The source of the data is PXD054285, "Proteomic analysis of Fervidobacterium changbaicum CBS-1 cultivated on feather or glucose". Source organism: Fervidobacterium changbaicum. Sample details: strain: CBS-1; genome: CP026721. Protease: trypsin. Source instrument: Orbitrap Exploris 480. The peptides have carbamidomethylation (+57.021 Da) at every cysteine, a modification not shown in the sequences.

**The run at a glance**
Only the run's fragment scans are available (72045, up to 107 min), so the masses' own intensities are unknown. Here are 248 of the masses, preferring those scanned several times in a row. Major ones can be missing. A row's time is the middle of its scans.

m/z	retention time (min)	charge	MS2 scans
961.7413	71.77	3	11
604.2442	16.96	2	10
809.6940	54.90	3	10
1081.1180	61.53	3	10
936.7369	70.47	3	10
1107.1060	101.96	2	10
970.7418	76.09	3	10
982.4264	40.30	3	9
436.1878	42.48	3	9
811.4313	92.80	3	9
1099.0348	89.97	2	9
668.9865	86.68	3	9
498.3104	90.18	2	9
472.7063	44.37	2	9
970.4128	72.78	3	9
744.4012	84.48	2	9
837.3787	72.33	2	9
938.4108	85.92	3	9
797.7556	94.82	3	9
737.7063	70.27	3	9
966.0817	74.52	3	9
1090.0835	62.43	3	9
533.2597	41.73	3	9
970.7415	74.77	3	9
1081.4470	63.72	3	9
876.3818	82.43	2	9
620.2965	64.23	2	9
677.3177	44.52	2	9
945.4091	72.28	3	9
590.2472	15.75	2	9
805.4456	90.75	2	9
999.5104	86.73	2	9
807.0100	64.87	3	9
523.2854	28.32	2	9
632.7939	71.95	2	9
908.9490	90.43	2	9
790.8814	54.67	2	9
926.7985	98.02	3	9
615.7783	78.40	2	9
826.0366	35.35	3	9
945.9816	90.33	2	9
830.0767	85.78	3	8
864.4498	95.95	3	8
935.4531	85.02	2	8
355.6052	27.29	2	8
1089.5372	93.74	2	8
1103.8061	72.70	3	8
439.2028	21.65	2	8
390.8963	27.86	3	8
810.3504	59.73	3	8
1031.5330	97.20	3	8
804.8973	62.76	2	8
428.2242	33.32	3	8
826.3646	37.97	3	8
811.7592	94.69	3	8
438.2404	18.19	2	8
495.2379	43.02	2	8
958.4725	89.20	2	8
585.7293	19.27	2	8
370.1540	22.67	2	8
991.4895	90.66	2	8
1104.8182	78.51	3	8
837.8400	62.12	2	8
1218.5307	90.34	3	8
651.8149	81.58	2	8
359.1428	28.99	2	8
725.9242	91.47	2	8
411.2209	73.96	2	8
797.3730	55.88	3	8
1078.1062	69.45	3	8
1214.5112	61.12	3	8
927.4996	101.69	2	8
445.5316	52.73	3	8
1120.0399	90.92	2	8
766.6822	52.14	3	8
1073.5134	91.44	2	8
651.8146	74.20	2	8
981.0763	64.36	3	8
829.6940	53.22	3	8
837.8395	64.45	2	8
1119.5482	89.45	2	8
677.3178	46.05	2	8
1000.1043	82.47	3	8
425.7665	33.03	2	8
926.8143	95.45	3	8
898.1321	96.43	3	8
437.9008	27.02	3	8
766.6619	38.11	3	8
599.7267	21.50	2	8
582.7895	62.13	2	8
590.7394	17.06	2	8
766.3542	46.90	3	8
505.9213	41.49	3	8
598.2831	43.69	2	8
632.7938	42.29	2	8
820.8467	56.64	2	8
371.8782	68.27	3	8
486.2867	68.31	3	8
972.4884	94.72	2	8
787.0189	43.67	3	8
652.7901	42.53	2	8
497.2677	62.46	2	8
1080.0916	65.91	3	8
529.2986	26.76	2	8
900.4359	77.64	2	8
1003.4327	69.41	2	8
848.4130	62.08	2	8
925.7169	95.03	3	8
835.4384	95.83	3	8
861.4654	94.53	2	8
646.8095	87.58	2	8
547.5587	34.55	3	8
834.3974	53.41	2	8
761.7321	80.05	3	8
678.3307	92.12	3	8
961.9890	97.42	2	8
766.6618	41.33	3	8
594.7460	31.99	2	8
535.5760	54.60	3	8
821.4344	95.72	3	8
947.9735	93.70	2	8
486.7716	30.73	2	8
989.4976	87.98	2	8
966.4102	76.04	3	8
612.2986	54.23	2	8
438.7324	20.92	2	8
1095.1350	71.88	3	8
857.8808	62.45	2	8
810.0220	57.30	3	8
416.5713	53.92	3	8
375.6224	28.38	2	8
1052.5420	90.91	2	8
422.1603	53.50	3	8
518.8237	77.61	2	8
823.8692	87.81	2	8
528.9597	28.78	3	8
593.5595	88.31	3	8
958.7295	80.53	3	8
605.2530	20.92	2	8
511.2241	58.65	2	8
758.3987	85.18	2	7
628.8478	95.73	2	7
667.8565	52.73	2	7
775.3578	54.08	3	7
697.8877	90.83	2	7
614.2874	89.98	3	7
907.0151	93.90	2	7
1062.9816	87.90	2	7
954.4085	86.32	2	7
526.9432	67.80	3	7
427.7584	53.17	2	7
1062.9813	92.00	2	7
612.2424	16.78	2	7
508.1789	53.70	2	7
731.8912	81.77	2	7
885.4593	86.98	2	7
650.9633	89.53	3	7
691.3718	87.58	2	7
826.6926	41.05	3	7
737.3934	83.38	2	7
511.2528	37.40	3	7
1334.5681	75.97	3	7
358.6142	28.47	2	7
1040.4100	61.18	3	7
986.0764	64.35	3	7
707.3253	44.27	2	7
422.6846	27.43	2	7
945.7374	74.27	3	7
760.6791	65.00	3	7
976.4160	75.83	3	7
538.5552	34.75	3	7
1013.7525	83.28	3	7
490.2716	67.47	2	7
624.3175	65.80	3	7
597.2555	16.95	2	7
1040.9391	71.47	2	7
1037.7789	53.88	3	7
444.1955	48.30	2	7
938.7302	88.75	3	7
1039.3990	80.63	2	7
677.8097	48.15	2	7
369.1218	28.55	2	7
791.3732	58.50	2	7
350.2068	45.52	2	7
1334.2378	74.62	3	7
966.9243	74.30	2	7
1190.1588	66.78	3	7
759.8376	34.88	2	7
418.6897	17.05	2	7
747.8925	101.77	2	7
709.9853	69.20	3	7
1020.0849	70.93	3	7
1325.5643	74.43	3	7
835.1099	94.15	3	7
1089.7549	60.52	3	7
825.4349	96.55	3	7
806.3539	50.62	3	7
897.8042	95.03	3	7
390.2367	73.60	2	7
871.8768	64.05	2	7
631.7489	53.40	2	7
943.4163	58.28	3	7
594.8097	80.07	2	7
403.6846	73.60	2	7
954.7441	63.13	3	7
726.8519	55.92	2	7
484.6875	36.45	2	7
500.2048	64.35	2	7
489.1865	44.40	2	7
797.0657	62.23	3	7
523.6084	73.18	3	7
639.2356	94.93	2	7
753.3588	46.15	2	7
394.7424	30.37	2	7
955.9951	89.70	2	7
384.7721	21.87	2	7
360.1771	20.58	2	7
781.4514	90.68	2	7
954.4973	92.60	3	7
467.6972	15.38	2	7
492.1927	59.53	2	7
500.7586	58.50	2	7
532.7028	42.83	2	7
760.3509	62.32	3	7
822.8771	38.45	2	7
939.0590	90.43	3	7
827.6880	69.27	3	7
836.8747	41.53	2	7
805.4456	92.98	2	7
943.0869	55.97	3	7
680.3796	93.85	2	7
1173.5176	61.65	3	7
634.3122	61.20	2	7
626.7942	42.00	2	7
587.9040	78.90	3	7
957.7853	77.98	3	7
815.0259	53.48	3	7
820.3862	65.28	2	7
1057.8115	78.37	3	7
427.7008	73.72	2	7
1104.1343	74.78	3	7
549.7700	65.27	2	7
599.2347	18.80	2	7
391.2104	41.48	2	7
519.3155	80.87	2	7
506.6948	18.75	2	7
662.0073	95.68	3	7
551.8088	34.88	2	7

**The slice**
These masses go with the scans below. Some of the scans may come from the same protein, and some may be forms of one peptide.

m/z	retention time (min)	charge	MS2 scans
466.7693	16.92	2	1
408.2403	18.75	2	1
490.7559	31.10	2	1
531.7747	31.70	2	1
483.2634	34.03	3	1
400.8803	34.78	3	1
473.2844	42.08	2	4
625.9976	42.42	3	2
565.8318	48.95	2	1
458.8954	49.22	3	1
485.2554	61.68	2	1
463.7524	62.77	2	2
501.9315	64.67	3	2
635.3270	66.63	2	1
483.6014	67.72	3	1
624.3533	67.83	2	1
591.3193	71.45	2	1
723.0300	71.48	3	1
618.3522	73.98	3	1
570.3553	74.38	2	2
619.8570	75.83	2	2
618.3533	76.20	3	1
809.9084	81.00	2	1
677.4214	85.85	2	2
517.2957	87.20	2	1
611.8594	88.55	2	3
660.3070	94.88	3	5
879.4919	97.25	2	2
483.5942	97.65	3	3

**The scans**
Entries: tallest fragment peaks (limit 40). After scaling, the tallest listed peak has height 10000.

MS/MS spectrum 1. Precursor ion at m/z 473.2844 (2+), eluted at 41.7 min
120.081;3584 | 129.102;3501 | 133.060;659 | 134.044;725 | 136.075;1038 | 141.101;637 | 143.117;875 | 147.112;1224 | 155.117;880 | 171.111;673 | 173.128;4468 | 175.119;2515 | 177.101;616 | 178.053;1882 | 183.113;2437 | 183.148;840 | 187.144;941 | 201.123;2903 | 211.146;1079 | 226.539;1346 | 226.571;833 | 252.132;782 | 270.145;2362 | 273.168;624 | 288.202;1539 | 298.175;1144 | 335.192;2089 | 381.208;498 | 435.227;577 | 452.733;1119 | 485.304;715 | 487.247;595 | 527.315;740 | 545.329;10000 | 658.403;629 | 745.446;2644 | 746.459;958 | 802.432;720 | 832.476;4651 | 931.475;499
Ranking: {"ISSIPLSTK": "firm, 99%"}
From: Uncharacterized protein (CBS1_10205, A0ABX5QUC8)
What each peak is: y1-H2O at 129.102; y1 at 147.112; a2 at 173.128; b2-H2O at 183.113; int. IP-CO at 183.148; b2 at 201.123; int. IP at 211.146; b3-H2O at 270.145; y5 2+ at 273.168; int. SIP at 298.175; y3 at 335.192; y5-H2O at 527.315; y5 at 545.329; y7 at 745.446; y8 at 832.476

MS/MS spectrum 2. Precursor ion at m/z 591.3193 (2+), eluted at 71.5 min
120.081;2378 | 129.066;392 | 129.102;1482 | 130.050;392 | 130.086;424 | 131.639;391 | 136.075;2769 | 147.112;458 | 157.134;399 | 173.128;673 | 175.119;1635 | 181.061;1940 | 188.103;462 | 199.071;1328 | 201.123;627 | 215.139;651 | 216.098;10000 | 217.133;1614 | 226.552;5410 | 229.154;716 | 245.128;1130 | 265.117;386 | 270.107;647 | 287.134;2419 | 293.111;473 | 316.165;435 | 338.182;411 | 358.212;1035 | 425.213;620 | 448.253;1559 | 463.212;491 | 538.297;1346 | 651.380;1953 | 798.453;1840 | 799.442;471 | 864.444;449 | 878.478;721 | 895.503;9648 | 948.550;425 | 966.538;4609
Ranking: {"SQAPFLLSYR": "firm, 99%"}
From: Acetyl-CoA C-acetyltransferase (CBS1_09230, A0ABX5QTQ4)
What each peak is: F immonium at 120.081; Y immonium at 136.075; int. LS-CO at 173.128; y1 at 175.119; a2 at 188.103; b2-NH3 at 199.071; int. LS at 201.123; b2 at 216.098; int. PF-CO at 217.133; int. PF at 245.128; b3-NH3 at 270.107; b3 at 287.134; int. APF at 316.165; y2 at 338.182; int. PFL at 358.212; y3 at 425.213; y7 2+ at 448.253; y4 at 538.297; y5 at 651.380; y6 at 798.453; y7-NH3 at 878.478; y7 at 895.503; y8 at 966.538

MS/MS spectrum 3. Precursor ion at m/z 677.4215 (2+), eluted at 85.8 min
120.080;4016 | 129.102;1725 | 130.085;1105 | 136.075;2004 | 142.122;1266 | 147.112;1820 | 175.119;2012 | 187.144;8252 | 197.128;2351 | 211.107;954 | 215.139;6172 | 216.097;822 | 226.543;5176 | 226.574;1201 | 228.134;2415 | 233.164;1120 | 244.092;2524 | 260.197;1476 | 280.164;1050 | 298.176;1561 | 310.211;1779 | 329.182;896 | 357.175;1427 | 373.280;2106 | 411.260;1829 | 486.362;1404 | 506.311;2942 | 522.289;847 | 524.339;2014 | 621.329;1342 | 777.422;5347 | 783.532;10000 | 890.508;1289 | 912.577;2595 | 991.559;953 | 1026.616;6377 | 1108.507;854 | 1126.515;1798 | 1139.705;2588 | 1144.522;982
Ranking: {"LTINEPSIILLK": "firm, 99%"}
From: Uncharacterized protein (CBS1_10205, A0ABX5QUC8)
What each peak is: y1-H2O at 129.102; y1-NH3 at 130.085; y1 at 147.112; a2 at 187.144; b2-H2O at 197.128; b2 at 215.139; int. NE-CO at 216.097; int. IN at 228.134; int. NE at 244.092; y2 at 260.197; int. PSI-H2O at 280.164; int. PSI at 298.176; b3-H2O at 310.211; int. TIN at 329.182; int. INE at 357.175; y3 at 373.280; int. PSII at 411.260; y4 at 486.362; y7 at 783.532; y8 at 912.577; y9 at 1026.616; y10 at 1139.705

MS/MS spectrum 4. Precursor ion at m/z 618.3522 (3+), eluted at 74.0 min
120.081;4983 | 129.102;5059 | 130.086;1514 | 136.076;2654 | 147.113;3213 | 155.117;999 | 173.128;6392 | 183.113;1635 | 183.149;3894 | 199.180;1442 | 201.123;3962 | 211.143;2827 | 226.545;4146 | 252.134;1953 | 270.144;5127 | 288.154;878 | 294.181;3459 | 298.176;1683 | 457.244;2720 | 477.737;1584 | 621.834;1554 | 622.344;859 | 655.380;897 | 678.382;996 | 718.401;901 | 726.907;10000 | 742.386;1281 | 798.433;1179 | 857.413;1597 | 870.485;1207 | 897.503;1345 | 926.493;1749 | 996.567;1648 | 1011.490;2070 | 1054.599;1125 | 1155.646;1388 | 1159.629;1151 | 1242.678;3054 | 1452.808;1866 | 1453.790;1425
Relative to scan 1, this peptide measures about 907.48 Da heavier. The peaks in common include scan 1's b2 and y1. Moved by the same mass, divided by the ion's charge: scan 1's y3 to 1242.678 (y11 here), y5 to 1452.808 (y13 here), y5 2+ to 726.907 (y13 2+ here).
Ranking: {"ISSIPLSTKDGVVVYFK": "firm, 99%"}
From: Uncharacterized protein (CBS1_10205, A0ABX5QUC8)
What each peak is: F immonium at 120.081; y1-H2O at 129.102; y1-NH3 at 130.086; Y immonium at 136.076; y1 at 147.113; a2 at 173.128; b2-H2O at 183.113; int. IP-CO at 183.149; b2 at 201.123; int. IP at 211.143; b3-H2O at 270.144; b3 at 288.154; y2 at 294.181; int. SIP at 298.176; y3 at 457.244; y11 2+ at 621.834; y5 at 655.380; y12 2+ at 678.382; y13-NH3 2+ at 718.401; y13 2+ at 726.907; y16 2+ at 870.485; y8 at 926.493; y9 at 1054.599; y10 at 1155.646; y11 at 1242.678; y13 at 1452.808

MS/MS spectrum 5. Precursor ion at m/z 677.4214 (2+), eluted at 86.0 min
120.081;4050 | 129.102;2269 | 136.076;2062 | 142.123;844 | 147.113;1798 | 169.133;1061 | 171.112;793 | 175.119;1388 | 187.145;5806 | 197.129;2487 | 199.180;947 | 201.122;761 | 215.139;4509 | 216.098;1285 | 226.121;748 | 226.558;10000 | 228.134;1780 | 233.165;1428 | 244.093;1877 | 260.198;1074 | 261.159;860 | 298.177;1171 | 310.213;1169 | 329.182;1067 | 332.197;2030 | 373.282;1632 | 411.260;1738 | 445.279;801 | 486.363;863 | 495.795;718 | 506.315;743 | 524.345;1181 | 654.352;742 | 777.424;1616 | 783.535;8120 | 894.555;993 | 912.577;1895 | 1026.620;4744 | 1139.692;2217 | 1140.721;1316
Same precursor as scan 3 and at about the same time. The peaks in common include that scan's b2, y1, y2, y3, y4, y7, y8 and y9.
Ranking: {"LTINEPSIILLK": "firm, 99%"}
From: Uncharacterized protein (CBS1_10205, A0ABX5QUC8)
What each peak is: y1-H2O at 129.102; y1 at 147.113; a2 at 187.145; b2-H2O at 197.129; int. SI at 201.122; b2 at 215.139; int. NE-CO at 216.098; int. IN at 228.134; int. NE at 244.093; y2 at 260.198; int. PSI at 298.177; b3-H2O at 310.213; int. TIN at 329.182; y3 at 373.282; int. PSII at 411.260; y4 at 486.363; int. PSIIL at 524.345; y7 at 783.535; y8 at 912.577; y9 at 1026.620

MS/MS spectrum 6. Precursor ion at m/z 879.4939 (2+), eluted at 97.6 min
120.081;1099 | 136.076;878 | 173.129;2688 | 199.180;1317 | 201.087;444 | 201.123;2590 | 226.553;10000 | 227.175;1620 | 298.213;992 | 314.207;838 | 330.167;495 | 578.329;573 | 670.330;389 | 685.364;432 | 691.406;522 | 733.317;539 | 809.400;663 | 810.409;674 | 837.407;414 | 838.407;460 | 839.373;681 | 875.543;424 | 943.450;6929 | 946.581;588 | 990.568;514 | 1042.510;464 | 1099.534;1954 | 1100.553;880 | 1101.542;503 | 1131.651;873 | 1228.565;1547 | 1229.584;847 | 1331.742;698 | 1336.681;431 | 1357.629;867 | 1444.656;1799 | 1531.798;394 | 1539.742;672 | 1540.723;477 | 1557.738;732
Ranking: {"LIAEAEGQALAIANVFK": "firm, 99%"}
From: SPFH/Band 7/PHB domain protein (CBS1_01290, A0ABX5QPZ8)
What each peak is: F immonium at 120.081; a2 at 199.180; b2 at 227.175; b3 at 298.213; y5 at 578.329; y6 at 691.406; y8 at 875.543; y9 at 946.581; y11 at 1131.651; y13 at 1331.742; y15 at 1531.798

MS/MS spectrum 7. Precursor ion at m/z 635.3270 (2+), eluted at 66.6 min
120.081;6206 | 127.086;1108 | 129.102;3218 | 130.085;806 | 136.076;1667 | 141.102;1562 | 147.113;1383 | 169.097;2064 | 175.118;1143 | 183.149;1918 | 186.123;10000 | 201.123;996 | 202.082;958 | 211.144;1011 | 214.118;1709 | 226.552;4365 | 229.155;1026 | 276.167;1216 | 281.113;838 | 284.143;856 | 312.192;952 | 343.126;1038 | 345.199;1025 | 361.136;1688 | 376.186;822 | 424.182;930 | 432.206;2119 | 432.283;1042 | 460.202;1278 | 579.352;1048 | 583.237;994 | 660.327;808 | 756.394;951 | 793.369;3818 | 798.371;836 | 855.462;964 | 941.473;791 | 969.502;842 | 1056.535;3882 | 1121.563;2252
Ranking: {"NVSNFEFATIK": "firm, 99%"}
From: SPFH/Band 7/PHB domain protein (CBS1_01290, A0ABX5QPZ8)
What each peak is: F immonium at 120.081; y1-H2O at 129.102; y1-NH3 at 130.085; y1 at 147.113; a2 at 186.123; b2 at 214.118; y4 at 432.283; y5 at 579.352; y7 at 855.462; y8 at 969.502; y9 at 1056.535

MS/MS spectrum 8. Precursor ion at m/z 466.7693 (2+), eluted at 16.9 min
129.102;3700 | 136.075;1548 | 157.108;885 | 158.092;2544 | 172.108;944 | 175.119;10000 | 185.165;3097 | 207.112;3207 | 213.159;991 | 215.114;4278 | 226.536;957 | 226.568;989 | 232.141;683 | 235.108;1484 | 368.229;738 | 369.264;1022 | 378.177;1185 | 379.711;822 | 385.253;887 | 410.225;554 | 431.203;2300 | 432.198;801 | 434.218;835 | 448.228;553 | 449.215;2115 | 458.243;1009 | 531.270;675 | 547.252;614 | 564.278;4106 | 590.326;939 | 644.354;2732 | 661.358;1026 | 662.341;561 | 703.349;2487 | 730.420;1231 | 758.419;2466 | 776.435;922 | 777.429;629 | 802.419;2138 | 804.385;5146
Ranking: {"IVRPYER": "speculative, 25%", "other": "fair, 75%"}
From: SPFH/Band 7/PHB domain protein (CBS1_01290, A0ABX5QPZ8), if the peptide is right
What each peak is: Y immonium at 136.075; y1-H2O at 157.108; y1-NH3 at 158.092; y1 at 175.119; a2 at 185.165; b2 at 213.159; b3 at 369.264; b6 2+ at 379.711; y6 2+ at 410.225; y3-H2O at 449.215; y4-NH3 at 547.252; y4 at 564.278; y5-NH3 at 703.349; a6 at 730.420; b6 at 758.419; y6-NH3 at 802.419

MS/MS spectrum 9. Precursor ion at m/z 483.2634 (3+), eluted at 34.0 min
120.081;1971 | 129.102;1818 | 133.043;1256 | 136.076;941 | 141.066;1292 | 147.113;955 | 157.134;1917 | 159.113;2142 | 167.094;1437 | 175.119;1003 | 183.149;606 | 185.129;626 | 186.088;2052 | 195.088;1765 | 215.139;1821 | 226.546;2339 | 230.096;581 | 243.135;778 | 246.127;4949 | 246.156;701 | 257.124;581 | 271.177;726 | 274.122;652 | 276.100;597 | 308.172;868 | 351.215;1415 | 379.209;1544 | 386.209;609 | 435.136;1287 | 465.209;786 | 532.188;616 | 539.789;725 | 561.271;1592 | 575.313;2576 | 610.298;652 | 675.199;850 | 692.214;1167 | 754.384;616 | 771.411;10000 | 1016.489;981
Ranking: {"GGAIALGHPIGASGNR": "good, 90%"}
From: Acetyl-CoA C-acetyltransferase (CBS1_09230, A0ABX5QTQ4)
What each peak is: y1 at 175.119; b3 at 186.088; int. LGH at 308.172; int. ALGH at 379.209; y8 2+ at 386.209; y11 2+ at 539.789; y6 at 561.271; y12 2+ at 575.313; y8-NH3 at 754.384; y8 at 771.411

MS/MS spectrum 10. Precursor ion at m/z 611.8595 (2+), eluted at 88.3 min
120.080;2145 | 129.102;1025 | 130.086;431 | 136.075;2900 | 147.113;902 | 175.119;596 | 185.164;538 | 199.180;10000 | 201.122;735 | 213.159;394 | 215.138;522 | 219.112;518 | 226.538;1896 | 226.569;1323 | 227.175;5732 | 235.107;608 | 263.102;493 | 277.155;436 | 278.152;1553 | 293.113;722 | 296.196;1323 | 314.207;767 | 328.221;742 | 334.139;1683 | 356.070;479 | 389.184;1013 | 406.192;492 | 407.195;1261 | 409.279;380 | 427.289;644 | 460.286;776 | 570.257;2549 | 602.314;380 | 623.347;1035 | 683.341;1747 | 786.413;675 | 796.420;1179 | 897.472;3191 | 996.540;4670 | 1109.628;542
Ranking: {"IIVTLLYEMK": "firm, 99%"}
From: Acetyl-CoA C-acetyltransferase (CBS1_09230, A0ABX5QTQ4)
What each peak is: y1-H2O at 129.102; y1-NH3 at 130.086; Y immonium at 136.075; y1 at 147.113; int. IV-CO at 185.164; a2 at 199.180; int. VT at 201.122; int. IV at 213.159; int. TL at 215.138; b2 at 227.175; int. LY at 277.155; y2 at 278.152; int. YE at 293.113; int. IVT-H2O at 296.196; int. IVT at 314.207; int. TLL at 328.221; y3-H2O at 389.184; y3 at 407.195; b4-H2O at 409.279; b4 at 427.289; y4 at 570.257; y5 at 683.341; y6 at 796.420; y7 at 897.472; y8 at 996.540; y9 at 1109.628

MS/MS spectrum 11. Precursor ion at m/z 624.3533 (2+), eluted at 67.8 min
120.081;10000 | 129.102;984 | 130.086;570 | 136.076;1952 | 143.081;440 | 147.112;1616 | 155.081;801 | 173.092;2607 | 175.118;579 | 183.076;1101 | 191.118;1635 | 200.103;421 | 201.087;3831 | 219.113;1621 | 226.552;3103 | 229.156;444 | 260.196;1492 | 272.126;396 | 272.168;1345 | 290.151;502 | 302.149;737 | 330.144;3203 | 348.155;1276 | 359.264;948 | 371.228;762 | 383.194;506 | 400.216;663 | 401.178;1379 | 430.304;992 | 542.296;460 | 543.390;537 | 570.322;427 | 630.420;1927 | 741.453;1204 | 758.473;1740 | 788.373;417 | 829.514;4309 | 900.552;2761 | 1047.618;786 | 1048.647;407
Ranking: {"EAFAAQSLAVIK": "firm, 99%"}
From: Acetyl-CoA C-acetyltransferase (CBS1_09230, A0ABX5QTQ4)
What each peak is: F immonium at 120.081; y1-H2O at 129.102; y1-NH3 at 130.086; int. AA at 143.081; y1 at 147.112; a2 at 173.092; b2-H2O at 183.076; int. AF-CO at 191.118; int. AQ at 200.103; b2 at 201.087; int. AF at 219.113; y2 at 260.196; int. AFA at 290.151; b3-H2O at 330.144; b3 at 348.155; y3 at 359.264; y7-NH3 2+ at 371.228; int. AQSL at 400.216; b4-H2O at 401.178; y4 at 430.304; y5 at 543.390; y6 at 630.420; y7-NH3 at 741.453; y7 at 758.473; y8 at 829.514; y9 at 900.552; y10 at 1047.618

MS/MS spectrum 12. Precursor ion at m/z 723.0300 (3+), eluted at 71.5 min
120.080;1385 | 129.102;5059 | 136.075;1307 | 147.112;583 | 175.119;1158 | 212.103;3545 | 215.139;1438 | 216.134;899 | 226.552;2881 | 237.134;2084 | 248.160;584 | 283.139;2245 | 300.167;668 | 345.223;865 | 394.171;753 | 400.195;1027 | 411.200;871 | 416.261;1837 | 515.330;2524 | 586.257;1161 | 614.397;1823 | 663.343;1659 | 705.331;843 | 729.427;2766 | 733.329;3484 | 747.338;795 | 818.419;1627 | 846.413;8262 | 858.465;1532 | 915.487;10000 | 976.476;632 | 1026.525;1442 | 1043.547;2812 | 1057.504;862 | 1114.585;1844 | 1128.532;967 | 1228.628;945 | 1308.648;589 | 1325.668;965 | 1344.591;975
Ranking: {"SKDSIYLCFNKDISTFTK": "tentative, 60%", "other": "tentative, 40%"}
From: Uncharacterized protein (CBS1_10205, A0ABX5QUC8), if the peptide is right
What each peak is: F immonium at 120.080; y1-H2O at 129.102; Y immonium at 136.075; y1 at 147.112; b2 at 216.134; y2 at 248.160; y16 2+ at 976.476

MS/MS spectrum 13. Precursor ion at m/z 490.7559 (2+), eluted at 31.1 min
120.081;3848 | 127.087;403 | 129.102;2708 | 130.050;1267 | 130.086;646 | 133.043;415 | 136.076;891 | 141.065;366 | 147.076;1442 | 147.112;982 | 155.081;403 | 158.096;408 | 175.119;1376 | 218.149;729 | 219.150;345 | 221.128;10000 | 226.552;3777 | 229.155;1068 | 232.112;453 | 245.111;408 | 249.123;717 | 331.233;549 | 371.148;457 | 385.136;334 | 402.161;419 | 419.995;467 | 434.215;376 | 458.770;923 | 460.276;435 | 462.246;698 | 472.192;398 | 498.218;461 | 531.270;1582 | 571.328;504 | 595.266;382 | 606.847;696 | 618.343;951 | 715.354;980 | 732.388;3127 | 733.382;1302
Ranking: {"TFNGTELAK": "firm, 99%"}
From: Glycoside hydrolase family 13 (CBS1_06395, A0ABX5QSL2)
What each peak is: F immonium at 120.081; y1-H2O at 129.102; y1-NH3 at 130.086; y1 at 147.112; y2 at 218.149; a2 at 221.128; b2 at 249.123; y3 at 331.233; int. NGTE at 402.161; y4 at 460.276; y6 at 618.343; y7-NH3 at 715.354; y7 at 732.388

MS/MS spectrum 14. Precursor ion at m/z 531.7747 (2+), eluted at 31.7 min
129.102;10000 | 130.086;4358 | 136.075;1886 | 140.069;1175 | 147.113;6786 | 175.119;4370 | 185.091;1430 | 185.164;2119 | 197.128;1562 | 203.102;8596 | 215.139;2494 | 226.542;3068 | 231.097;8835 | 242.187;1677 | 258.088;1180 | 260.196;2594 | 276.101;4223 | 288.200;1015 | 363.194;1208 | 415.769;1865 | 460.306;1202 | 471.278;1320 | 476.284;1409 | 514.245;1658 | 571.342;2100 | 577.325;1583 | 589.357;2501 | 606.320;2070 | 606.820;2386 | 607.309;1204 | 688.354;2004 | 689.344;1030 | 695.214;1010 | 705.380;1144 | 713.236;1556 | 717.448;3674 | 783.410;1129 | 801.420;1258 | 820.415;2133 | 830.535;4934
Ranking: {"ELDQTLTSR": "firm, 99%"}
From: SPFH/Band 7/PHB domain protein (CBS1_01290, A0ABX5QPZ8)
What each peak is: y1 at 175.119; a2 at 215.139; y3 at 363.194; y4 at 476.284; y5 at 577.325; y6-NH3 at 688.354; y6 at 705.380; y7 at 820.415

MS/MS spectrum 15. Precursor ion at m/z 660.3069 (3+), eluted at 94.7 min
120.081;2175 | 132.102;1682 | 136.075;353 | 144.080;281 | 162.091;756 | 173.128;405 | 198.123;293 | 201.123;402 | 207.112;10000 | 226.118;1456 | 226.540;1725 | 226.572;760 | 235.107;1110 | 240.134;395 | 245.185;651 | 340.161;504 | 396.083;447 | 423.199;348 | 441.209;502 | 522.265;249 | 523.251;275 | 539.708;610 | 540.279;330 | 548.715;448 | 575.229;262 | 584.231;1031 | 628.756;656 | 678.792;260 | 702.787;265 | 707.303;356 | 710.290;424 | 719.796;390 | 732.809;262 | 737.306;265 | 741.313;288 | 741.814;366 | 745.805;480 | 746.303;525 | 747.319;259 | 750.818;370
Ranking: no peptide assigned

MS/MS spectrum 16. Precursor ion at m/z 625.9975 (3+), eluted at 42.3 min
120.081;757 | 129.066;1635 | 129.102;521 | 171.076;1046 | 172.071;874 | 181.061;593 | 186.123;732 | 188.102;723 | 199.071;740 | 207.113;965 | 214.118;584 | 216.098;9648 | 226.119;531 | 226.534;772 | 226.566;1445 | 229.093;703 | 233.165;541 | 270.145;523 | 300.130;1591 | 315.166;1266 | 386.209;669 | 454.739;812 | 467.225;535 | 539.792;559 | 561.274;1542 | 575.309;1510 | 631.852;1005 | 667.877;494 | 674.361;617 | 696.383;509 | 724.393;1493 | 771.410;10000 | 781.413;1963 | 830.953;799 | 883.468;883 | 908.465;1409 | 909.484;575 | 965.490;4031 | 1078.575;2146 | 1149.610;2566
Compared with scan 9, this peptide measures about 428.20 Da heavier. Recurring here: that scan's y6, y8, y8 2+, y11 2+ and y12 2+.
Ranking: {"TNVNGGAIALGHPIGASGNR": "firm, 99%"}
From: Acetyl-CoA C-acetyltransferase (CBS1_09230, A0ABX5QTQ4)
What each peak is: int. GA at 129.066; int. NG at 172.071; int. NV-CO at 186.123; a2 at 188.102; b2-NH3 at 199.071; int. NV at 214.118; b2 at 216.098; int. NGG at 229.093; int. NGGA at 300.130; b3 at 315.166; y8 2+ at 386.209; y9 2+ at 454.739; y11 2+ at 539.792; y6 at 561.274; y12 2+ at 575.309; y13 2+ at 631.852; y7 at 674.361; y16 2+ at 724.393; y8 at 771.410; y17 2+ at 781.413; y18 2+ at 830.953; y9 at 908.465; y10 at 965.490; y11 at 1078.575; y12 at 1149.610

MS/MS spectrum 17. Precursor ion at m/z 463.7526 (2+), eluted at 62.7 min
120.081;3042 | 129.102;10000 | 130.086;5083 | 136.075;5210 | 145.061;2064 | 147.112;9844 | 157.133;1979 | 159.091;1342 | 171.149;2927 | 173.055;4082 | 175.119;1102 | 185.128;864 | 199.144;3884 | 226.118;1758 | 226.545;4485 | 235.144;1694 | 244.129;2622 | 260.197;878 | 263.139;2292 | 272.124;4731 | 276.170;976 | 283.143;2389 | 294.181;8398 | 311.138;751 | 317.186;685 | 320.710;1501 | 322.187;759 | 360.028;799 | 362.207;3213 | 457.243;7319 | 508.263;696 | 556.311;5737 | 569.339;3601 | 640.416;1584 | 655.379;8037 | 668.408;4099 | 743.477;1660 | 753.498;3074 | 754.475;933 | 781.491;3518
Relative to scan 4, this peptide measures about 926.54 Da lighter. Recurring here: scan 4's y1, y2, y3 and y5.
Ranking: {"DGVVVYFK": "good, 95%"}
From: Uncharacterized protein (CBS1_10205, A0ABX5QUC8)
What each peak is: F immonium at 120.081; y1-H2O at 129.102; y1-NH3 at 130.086; Y immonium at 136.075; a2 at 145.061; y1 at 147.112; int. VV-CO at 171.149; b2 at 173.055; int. VV at 199.144; int. VY-CO at 235.144; a3 at 244.129; int. VY at 263.139; b3 at 272.124; y2-H2O at 276.170; int. YF-CO at 283.143; y2 at 294.181; int. YF at 311.138; int. VVY at 362.207; y3 at 457.243; y4 at 556.311; y5 at 655.379

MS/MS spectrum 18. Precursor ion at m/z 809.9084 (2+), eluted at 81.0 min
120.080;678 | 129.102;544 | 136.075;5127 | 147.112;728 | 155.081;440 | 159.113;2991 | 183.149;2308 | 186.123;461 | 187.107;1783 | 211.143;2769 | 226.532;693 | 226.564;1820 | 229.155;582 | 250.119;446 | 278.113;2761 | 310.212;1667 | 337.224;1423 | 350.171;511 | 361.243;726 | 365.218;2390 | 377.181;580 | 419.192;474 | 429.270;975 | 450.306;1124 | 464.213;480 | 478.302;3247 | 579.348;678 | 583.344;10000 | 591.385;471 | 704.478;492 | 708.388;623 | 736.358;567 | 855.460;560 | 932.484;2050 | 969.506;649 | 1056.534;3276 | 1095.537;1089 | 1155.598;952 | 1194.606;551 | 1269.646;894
Compared with scan 7, this peptide measures about 349.16 Da heavier. Shared peaks include scan 7's y1, y5, y7, y8 and y9.
Ranking: {"SVYNVSNFEFATIK": "firm, 99%"}
From: SPFH/Band 7/PHB domain protein (CBS1_01290, A0ABX5QPZ8)
What each peak is: F immonium at 120.080; y1-H2O at 129.102; Y immonium at 136.075; y1 at 147.112; a2 at 159.113; b2 at 187.107; b3 at 350.171; y3 at 361.243; int. VYN at 377.181; b4 at 464.213; y5 at 579.348; y6 at 708.388; y7 at 855.460; y8 at 969.506; y9 at 1056.534; y10 at 1155.598; y11 at 1269.646
Another precursor seems to contribute: IVPIVYPVGAEANFK (2+), giving b3 at 310.212; y7 at 736.358; y9 at 932.484; y11 at 1194.606

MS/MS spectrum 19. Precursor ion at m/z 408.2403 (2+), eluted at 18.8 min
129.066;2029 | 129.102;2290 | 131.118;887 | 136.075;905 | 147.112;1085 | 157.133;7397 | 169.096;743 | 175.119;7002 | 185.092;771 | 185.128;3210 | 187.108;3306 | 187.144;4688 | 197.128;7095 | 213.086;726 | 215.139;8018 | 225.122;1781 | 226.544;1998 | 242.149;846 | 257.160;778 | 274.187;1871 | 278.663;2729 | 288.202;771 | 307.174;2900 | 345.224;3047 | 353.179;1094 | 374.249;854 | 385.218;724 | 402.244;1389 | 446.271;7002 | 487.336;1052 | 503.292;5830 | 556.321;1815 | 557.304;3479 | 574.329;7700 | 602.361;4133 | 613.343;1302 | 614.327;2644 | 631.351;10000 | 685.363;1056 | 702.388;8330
Ranking: {"LAQTNLR": "firm, 99%"}
From: SPFH/Band 7/PHB domain protein (CBS1_01290, A0ABX5QPZ8)
What each peak is: a2 at 157.133; y1 at 175.119; b2 at 185.128; y2 at 288.202; y5-H2O 2+ at 307.174; y3-NH3 at 385.218; y3 at 402.244; y4 at 503.292; y5-H2O at 613.343; y5-NH3 at 614.327; y5 at 631.351; y6-NH3 at 685.363; y6 at 702.388

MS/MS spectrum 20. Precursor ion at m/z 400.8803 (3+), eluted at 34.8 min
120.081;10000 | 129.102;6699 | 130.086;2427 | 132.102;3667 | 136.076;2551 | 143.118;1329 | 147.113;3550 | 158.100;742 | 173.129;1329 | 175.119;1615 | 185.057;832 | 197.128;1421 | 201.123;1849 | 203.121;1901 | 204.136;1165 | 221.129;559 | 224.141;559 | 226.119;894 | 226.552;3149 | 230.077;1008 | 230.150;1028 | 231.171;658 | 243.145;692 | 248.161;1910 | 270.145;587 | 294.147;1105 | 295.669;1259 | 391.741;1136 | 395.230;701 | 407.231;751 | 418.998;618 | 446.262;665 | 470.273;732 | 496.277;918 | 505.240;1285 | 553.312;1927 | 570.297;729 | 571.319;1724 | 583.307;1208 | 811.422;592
Ranking: {"FNKDISTFTK": "firm, 99%"}
From: Uncharacterized protein (CBS1_10205, A0ABX5QUC8)
What each peak is: F immonium at 120.081; y1-H2O at 129.102; y1-NH3 at 130.086; y1 at 147.113; y2-H2O at 230.150; y2 at 248.161; y3 at 395.230; y4 at 496.277; b4 at 505.240; y5 at 583.307; y7 at 811.422

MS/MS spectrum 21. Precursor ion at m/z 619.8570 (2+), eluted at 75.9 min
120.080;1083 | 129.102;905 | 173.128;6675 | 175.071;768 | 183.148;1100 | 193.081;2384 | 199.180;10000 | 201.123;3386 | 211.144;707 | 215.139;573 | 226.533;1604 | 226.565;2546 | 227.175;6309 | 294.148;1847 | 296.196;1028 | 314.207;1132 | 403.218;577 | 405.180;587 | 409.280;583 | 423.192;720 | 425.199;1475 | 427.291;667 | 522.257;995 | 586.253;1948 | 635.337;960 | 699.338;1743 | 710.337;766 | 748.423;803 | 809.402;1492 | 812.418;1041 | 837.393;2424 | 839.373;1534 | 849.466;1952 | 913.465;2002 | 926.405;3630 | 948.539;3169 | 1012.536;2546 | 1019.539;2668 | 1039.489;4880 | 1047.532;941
Compared with scan 10, the neutral mass is about 15.99 Da heavier. The peaks in common include that scan's b2 and b4. Shifted by that mass: that scan's y2 to 294.148, y3 to 423.192, y4 to 586.253, y5 to 699.338, y6 to 812.418.
Ranking: {"IIVTLLYEM[Oxidation]K": "firm, 99%"}
From: Acetyl-CoA C-acetyltransferase (CBS1_09230, A0ABX5QTQ4)
What each peak is: y1-H2O at 129.102; a2 at 199.180; b2 at 227.175; y2 at 294.148; int. IVT-H2O at 296.196; int. IVT at 314.207; y3-H2O at 405.180; b4-H2O at 409.280; y3 at 423.192; b4 at 427.291; y4-CH4SO at 522.257; y4 at 586.253; y5-CH4SO at 635.337; y5 at 699.338; y6-CH4SO at 748.423; y6 at 812.418; y7-CH4SO at 849.466; y7 at 913.465; y8-CH4SO at 948.539; y8 at 1012.536

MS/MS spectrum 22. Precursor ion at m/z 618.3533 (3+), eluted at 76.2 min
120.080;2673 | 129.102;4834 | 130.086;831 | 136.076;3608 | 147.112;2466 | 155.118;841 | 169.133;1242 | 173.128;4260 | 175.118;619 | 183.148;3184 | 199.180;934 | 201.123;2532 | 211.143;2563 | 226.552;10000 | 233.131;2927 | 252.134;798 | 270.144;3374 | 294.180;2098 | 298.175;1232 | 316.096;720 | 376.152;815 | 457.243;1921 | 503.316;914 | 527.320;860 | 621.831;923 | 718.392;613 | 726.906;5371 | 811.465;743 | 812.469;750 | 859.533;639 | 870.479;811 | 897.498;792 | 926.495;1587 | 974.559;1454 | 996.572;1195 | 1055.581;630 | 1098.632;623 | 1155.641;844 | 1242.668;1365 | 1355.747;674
Same precursor as scan 4, but 2 min later. Recurring here: that scan's y2, y3, y8, y10, y11, y11 2+, y13 2+ and y16 2+.
Ranking: {"ISSIPLSTKDGVVVYFK": "firm, 99%"}
From: Uncharacterized protein (CBS1_10205, A0ABX5QUC8)
What each peak is: F immonium at 120.080; y1-H2O at 129.102; y1-NH3 at 130.086; Y immonium at 136.076; y1 at 147.112; a2 at 173.128; int. IP-CO at 183.148; b2 at 201.123; int. IP at 211.143; b3-H2O at 270.144; y2 at 294.180; int. SIP at 298.175; y3 at 457.243; int. PLSTK at 527.320; y11 2+ at 621.831; y13-NH3 2+ at 718.392; y13 2+ at 726.906; y7 at 811.465; y7 isotope at 812.469; y16 2+ at 870.479; y8 at 926.495; y10 at 1155.641; y11 at 1242.668; y12 at 1355.747

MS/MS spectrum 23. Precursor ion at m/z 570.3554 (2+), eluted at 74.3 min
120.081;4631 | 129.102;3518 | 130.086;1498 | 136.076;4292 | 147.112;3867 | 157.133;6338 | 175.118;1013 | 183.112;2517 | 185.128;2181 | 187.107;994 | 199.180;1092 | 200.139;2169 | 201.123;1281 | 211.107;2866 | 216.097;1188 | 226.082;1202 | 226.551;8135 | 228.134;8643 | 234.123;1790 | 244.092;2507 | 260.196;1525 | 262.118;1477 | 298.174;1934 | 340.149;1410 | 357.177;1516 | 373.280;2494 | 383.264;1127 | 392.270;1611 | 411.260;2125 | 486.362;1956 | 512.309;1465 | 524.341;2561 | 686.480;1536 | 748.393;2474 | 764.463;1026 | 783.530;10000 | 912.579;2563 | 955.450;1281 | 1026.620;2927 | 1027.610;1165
Relative to scan 5, the neutral mass is about 214.13 Da lighter. Shared peaks include that scan's y1, y2, y3, y4, y7, y8 and y9.
Ranking: {"INEPSIILLK": "firm, 99%"}
From: Uncharacterized protein (CBS1_10205, A0ABX5QUC8)
What each peak is: y1-H2O at 129.102; y1-NH3 at 130.086; y1 at 147.112; int. SI-H2O at 183.112; a2 at 200.139; int. SI at 201.123; b2-NH3 at 211.107; int. NE-CO at 216.097; int. NE-H2O at 226.082; b2 at 228.134; int. NE at 244.092; y2 at 260.196; int. PSI at 298.174; b3-NH3 at 340.149; b3 at 357.177; y3 at 373.280; y7-H2O 2+ at 383.264; y7 2+ at 392.270; int. PSII at 411.260; y4 at 486.362; int. PSIIL at 524.341; y6 at 686.480; y7 at 783.530; y8 at 912.579; y9 at 1026.620

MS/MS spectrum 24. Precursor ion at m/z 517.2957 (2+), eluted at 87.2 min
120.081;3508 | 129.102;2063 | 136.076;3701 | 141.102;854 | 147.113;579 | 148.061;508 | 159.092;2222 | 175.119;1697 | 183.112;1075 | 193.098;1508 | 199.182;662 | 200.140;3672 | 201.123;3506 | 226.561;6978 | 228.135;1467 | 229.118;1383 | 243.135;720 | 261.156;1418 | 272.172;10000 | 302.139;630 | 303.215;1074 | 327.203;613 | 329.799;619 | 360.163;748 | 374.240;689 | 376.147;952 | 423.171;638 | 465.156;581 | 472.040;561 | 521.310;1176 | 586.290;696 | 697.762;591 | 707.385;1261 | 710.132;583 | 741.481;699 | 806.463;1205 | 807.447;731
Ranking: {"NLVWFLNK": "firm, 99%"}
From: Uncharacterized protein (CBS1_10205, A0ABX5QUC8)
What each peak is: F immonium at 120.081; y1-H2O at 129.102; y1 at 147.113; W immonium at 159.092; a2 at 200.140; b2 at 228.135; y2 at 261.156; b3 at 327.203; y3 at 374.240; y4 at 521.310; y5 at 707.385; y6 at 806.463

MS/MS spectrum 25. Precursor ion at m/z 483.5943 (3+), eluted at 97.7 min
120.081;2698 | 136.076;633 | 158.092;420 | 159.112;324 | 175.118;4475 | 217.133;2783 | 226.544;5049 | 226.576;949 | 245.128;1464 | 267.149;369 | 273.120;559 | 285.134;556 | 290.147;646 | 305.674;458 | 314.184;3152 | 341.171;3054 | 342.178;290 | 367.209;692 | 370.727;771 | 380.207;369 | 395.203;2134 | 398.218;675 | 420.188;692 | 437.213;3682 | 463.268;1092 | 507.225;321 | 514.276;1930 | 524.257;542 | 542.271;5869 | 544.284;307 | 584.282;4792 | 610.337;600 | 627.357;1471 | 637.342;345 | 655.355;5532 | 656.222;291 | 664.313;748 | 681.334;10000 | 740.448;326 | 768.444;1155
Ranking: {"SGLHFIIPFFDR": "firm, 99%"}
From: SPFH/Band 7/PHB domain protein (CBS1_01290, A0ABX5QPZ8)
What each peak is: F immonium at 120.081; y1-NH3 at 158.092; y1 at 175.118; int. PF-CO at 217.133; int. PF at 245.128; y2-NH3 at 273.120; int. HF at 285.134; y2 at 290.147; y5 2+ at 341.171; a4 at 367.209; b4 at 395.203; int. LHF at 398.218; y3-NH3 at 420.188; y3 at 437.213; int. PFFD at 507.225; a5 at 514.276; b5-H2O at 524.257; b5 at 542.271; y4 at 584.282; a6 at 627.357; b6-H2O at 637.342; b6 at 655.355; y5-NH3 at 664.313; y5 at 681.334; a7 at 740.448; b7 at 768.444

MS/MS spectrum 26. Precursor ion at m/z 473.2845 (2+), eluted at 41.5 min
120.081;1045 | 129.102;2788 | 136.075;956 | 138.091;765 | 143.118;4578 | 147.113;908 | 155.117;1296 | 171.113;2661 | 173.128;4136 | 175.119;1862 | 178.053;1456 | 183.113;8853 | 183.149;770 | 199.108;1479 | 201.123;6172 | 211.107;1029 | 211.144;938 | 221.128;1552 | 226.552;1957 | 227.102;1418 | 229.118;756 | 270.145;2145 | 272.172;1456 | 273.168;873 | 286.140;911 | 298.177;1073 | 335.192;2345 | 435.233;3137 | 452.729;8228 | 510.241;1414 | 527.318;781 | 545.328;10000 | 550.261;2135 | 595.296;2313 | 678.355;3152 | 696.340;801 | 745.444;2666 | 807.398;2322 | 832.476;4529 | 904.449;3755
Same precursor as scan 1 and at about the same time. Shared peaks include scan 1's b2, y1, y3, y5, y5 2+, y7 and y8.
Ranking: {"ISSIPLSTK": "firm, 99%"}
From: Uncharacterized protein (CBS1_10205, A0ABX5QUC8)
What each peak is: y1-H2O at 129.102; y1 at 147.113; a2 at 173.128; b2-H2O at 183.113; int. IP-CO at 183.149; b2 at 201.123; int. IP at 211.144; b3-H2O at 270.145; y5 2+ at 273.168; int. SIP at 298.177; y3 at 335.192; y5-H2O at 527.318; y5 at 545.328; y7 at 745.444; y8 at 832.476
Another precursor seems to contribute: EVGLDPEKDYPR (3+), giving y1 at 175.119; b2 at 229.118; y2 at 272.172; b3 at 286.140; y3 at 435.233; y4 at 550.261; y5 at 678.355; y6 at 807.398; y7 at 904.449

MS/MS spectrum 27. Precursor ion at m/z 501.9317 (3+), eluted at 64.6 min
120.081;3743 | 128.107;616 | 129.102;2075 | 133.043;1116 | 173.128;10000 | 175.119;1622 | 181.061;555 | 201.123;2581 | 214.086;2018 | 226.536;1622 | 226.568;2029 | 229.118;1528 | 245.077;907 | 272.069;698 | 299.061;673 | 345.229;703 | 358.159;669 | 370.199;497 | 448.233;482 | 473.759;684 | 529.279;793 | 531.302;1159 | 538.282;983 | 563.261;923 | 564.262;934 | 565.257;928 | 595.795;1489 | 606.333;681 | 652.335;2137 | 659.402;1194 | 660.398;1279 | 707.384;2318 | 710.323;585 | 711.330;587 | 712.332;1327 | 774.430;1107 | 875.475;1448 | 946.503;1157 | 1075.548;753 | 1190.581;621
Ranking: {"TVLDEATDKWGIR": "firm, 99%"}
From: SPFH/Band 7/PHB domain protein (CBS1_01290, A0ABX5QPZ8)
What each peak is: a2 at 173.128; y1 at 175.119; b2 at 201.123; int. LD at 229.118; int. DE at 245.077; y3 at 345.229; int. LDE at 358.159; y8 2+ at 473.759; y9-H2O 2+ at 529.279; y4 at 531.302; y9 2+ at 538.282; y10 2+ at 595.795; y11 2+ at 652.335; y5 at 659.402; y6 at 774.430; y7 at 875.475; y8 at 946.503; y9 at 1075.548; y10 at 1190.581

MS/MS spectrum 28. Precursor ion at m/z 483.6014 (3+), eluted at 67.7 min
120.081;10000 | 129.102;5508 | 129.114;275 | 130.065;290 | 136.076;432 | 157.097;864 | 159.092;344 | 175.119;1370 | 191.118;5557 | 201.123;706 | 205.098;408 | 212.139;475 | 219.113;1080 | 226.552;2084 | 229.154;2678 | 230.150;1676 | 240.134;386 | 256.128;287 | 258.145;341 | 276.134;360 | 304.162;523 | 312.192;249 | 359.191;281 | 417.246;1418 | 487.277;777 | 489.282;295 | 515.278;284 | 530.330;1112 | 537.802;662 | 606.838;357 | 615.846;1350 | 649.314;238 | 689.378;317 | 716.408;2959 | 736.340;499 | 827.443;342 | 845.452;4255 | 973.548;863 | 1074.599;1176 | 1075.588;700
Ranking: {"AFGVTKEWILER": "firm, 99%"}
From: Acetyl-CoA C-acetyltransferase (CBS1_09230, A0ABX5QTQ4)
What each peak is: F immonium at 120.081; int. GV-CO at 129.102; R immonium at 129.114; int. GV at 157.097; W immonium at 159.092; y1 at 175.119; a2 at 191.118; int. VT at 201.123; int. FG at 205.098; int. TK-H2O at 212.139; b2 at 219.113; int. TK at 230.150; int. KE-H2O at 240.134; int. KE at 258.145; b3 at 276.134; y2 at 304.162; int. TKE at 359.191; y3 at 417.246; y7 2+ at 487.277; y4 at 530.330; y8 2+ at 537.802; y10-H2O 2+ at 606.838; y10 2+ at 615.846; y11 2+ at 689.378; y5 at 716.408; y6-H2O at 827.443; y6 at 845.452; y7 at 973.548; y8 at 1074.599

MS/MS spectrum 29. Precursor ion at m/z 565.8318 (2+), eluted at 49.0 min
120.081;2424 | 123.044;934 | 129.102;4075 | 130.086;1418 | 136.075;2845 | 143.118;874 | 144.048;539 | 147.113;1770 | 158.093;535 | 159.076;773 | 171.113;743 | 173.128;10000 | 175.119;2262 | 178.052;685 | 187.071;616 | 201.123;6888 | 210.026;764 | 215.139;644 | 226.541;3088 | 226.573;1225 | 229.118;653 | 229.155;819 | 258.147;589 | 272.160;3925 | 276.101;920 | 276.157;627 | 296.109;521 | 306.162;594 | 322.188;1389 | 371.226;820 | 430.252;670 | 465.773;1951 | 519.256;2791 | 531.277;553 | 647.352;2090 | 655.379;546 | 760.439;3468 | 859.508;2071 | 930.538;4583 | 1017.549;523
Ranking: {"SLAVIKGWEK": "firm, 99%"}
From: Acetyl-CoA C-acetyltransferase (CBS1_09230, A0ABX5QTQ4)
What each peak is: y1-H2O at 129.102; y1-NH3 at 130.086; int. AV-CO at 143.118; y1 at 147.113; int. AV at 171.113; a2 at 173.128; b2 at 201.123; y2-H2O at 258.147; b3 at 272.160; y2 at 276.157; b4 at 371.226; y7 2+ at 430.252; y8 2+ at 465.773; y4 at 519.256; y5 at 647.352; y6 at 760.439; y7 at 859.508; y8 at 930.538

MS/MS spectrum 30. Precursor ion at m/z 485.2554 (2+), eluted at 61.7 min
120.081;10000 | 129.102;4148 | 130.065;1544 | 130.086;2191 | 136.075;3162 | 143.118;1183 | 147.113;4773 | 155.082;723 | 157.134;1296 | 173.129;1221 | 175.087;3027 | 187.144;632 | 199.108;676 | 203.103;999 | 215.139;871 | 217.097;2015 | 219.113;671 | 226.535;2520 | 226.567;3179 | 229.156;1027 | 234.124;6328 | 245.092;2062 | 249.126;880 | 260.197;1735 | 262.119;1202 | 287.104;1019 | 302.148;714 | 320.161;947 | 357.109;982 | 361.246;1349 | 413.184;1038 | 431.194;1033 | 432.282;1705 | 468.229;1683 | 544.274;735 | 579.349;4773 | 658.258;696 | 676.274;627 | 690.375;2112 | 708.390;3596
Against scan 7, the neutral mass is about 300.14 Da lighter. Recurring here: scan 7's y1, y4 and y5.
Ranking: {"NFEFATIK": "firm, 99%"}
From: SPFH/Band 7/PHB domain protein (CBS1_01290, A0ABX5QPZ8)
What each peak is: F immonium at 120.081; y1-H2O at 129.102; y1-NH3 at 130.086; y1 at 147.113; int. TI-CO at 187.144; int. TI at 215.139; int. FA at 219.113; a2 at 234.124; b2-NH3 at 245.092; y2 at 260.197; b2 at 262.119; int. FAT-H2O at 302.148; int. FAT at 320.161; y3 at 361.246; y4 at 432.282; y5 at 579.349; y6-H2O at 690.375; y6 at 708.390

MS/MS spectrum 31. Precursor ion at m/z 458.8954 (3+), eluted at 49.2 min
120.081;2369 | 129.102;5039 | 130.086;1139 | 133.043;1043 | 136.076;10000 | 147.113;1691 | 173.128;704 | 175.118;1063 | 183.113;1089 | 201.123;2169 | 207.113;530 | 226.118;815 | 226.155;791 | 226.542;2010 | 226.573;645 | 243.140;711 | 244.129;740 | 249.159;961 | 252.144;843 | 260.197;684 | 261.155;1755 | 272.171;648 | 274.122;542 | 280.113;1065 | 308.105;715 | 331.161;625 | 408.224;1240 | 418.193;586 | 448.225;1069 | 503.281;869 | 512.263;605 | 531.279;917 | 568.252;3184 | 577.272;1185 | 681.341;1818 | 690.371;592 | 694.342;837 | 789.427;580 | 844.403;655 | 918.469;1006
Ranking: {"SKDSIYLCFNK": "firm, 99%"}
From: Uncharacterized protein (CBS1_10205, A0ABX5QUC8)
What each peak is: F immonium at 120.081; y1-H2O at 129.102; y1-NH3 at 130.086; C(cam) immonium at 133.043; Y immonium at 136.076; y1 at 147.113; int. SI-CO at 173.128; int. SI-H2O at 183.113; int. SI at 201.123; y2-NH3 at 244.129; y2 at 261.155; int. LC at 274.122; int. CF-CO at 280.113; int. CF at 308.105; b3 at 331.161; y3 at 408.224; b4 at 418.193; a5 at 503.281; b5 at 531.279; y4 at 568.252; y5 at 681.341; b6 at 694.342; y6 at 844.403

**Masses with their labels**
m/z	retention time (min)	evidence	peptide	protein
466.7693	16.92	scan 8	IVRPYER (only a guess)	SPFH/Band 7/PHB domain protein (A0ABX5QPZ8), if the peptide is right
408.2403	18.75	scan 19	LAQTNLR	SPFH/Band 7/PHB domain protein (A0ABX5QPZ8)
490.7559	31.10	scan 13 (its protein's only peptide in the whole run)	TFNGTELAK	Glycoside hydrolase family 13 (A0ABX5QSL2) (rests on one peptide)
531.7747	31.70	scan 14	ELDQTLTSR	SPFH/Band 7/PHB domain protein (A0ABX5QPZ8)
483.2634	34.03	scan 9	GGAIALGHPIGASGNR	Acetyl-CoA C-acetyltransferase (A0ABX5QTQ4)
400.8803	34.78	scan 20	FNKDISTFTK	Uncharacterized protein (A0ABX5QUC8)
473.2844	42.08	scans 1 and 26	ISSIPLSTK	Uncharacterized protein (A0ABX5QUC8)
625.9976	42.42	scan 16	TNVNGGAIALGHPIGASGNR	Acetyl-CoA C-acetyltransferase (A0ABX5QTQ4)
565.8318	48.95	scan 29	SLAVIKGWEK	Acetyl-CoA C-acetyltransferase (A0ABX5QTQ4)
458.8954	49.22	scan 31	SKDSIYLCFNK	Uncharacterized protein (A0ABX5QUC8)
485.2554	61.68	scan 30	NFEFATIK	SPFH/Band 7/PHB domain protein (A0ABX5QPZ8)
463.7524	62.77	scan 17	DGVVVYFK	Uncharacterized protein (A0ABX5QUC8)
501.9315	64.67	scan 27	TVLDEATDKWGIR	SPFH/Band 7/PHB domain protein (A0ABX5QPZ8)
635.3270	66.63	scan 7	NVSNFEFATIK	SPFH/Band 7/PHB domain protein (A0ABX5QPZ8)
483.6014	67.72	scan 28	AFGVTKEWILER	Acetyl-CoA C-acetyltransferase (A0ABX5QTQ4)
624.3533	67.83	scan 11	EAFAAQSLAVIK	Acetyl-CoA C-acetyltransferase (A0ABX5QTQ4)
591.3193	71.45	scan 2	SQAPFLLSYR	Acetyl-CoA C-acetyltransferase (A0ABX5QTQ4)
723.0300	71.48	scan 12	SKDSIYLCFNKDISTFTK (uncertain)	Uncharacterized protein (A0ABX5QUC8), if the peptide is right
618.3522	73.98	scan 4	ISSIPLSTKDGVVVYFK	Uncharacterized protein (A0ABX5QUC8)
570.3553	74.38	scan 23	INEPSIILLK	Uncharacterized protein (A0ABX5QUC8)
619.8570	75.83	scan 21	IIVTLLYEM[Oxidation]K	Acetyl-CoA C-acetyltransferase (A0ABX5QTQ4)
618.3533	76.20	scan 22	ISSIPLSTKDGVVVYFK	Uncharacterized protein (A0ABX5QUC8)
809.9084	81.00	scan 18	SVYNVSNFEFATIK	SPFH/Band 7/PHB domain protein (A0ABX5QPZ8)
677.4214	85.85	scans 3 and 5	LTINEPSIILLK	Uncharacterized protein (A0ABX5QUC8)
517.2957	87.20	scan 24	NLVWFLNK	Uncharacterized protein (A0ABX5QUC8)
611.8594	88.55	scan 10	IIVTLLYEMK	Acetyl-CoA C-acetyltransferase (A0ABX5QTQ4)
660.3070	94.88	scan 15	not assigned	-
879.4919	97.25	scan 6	LIAEAEGQALAIANVFK	SPFH/Band 7/PHB domain protein (A0ABX5QPZ8)
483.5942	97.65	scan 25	SGLHFIIPFFDR	SPFH/Band 7/PHB domain protein (A0ABX5QPZ8)

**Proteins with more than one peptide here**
- Scans 1, 3, 4, 5, 17, 20, 22, 23, 24, 26 and 31: 8 peptides of Uncharacterized protein (CBS1_10205, A0ABX5QUC8). These scans cover residues 122-133, 142-159, 166-182 and 398-405 of its 571 residues. Scan 12 may belong here too.
- Scans 2, 9, 10, 11, 16, 21, 28 and 29: 7 peptides of Acetyl-CoA C-acetyltransferase (CBS1_09230, A0ABX5QTQ4). These scans cover residues 117-126 and 316-373 of its 400 residues.
- Scans 6, 7, 14, 18, 19, 25, 27 and 30: 8 peptides of SPFH/Band 7/PHB domain protein (CBS1_01290, A0ABX5QPZ8). These scans cover residues 43-54, 96-116, 123-131, 140-152 and 228-244 of its 312 residues. Scan 8 may belong here too.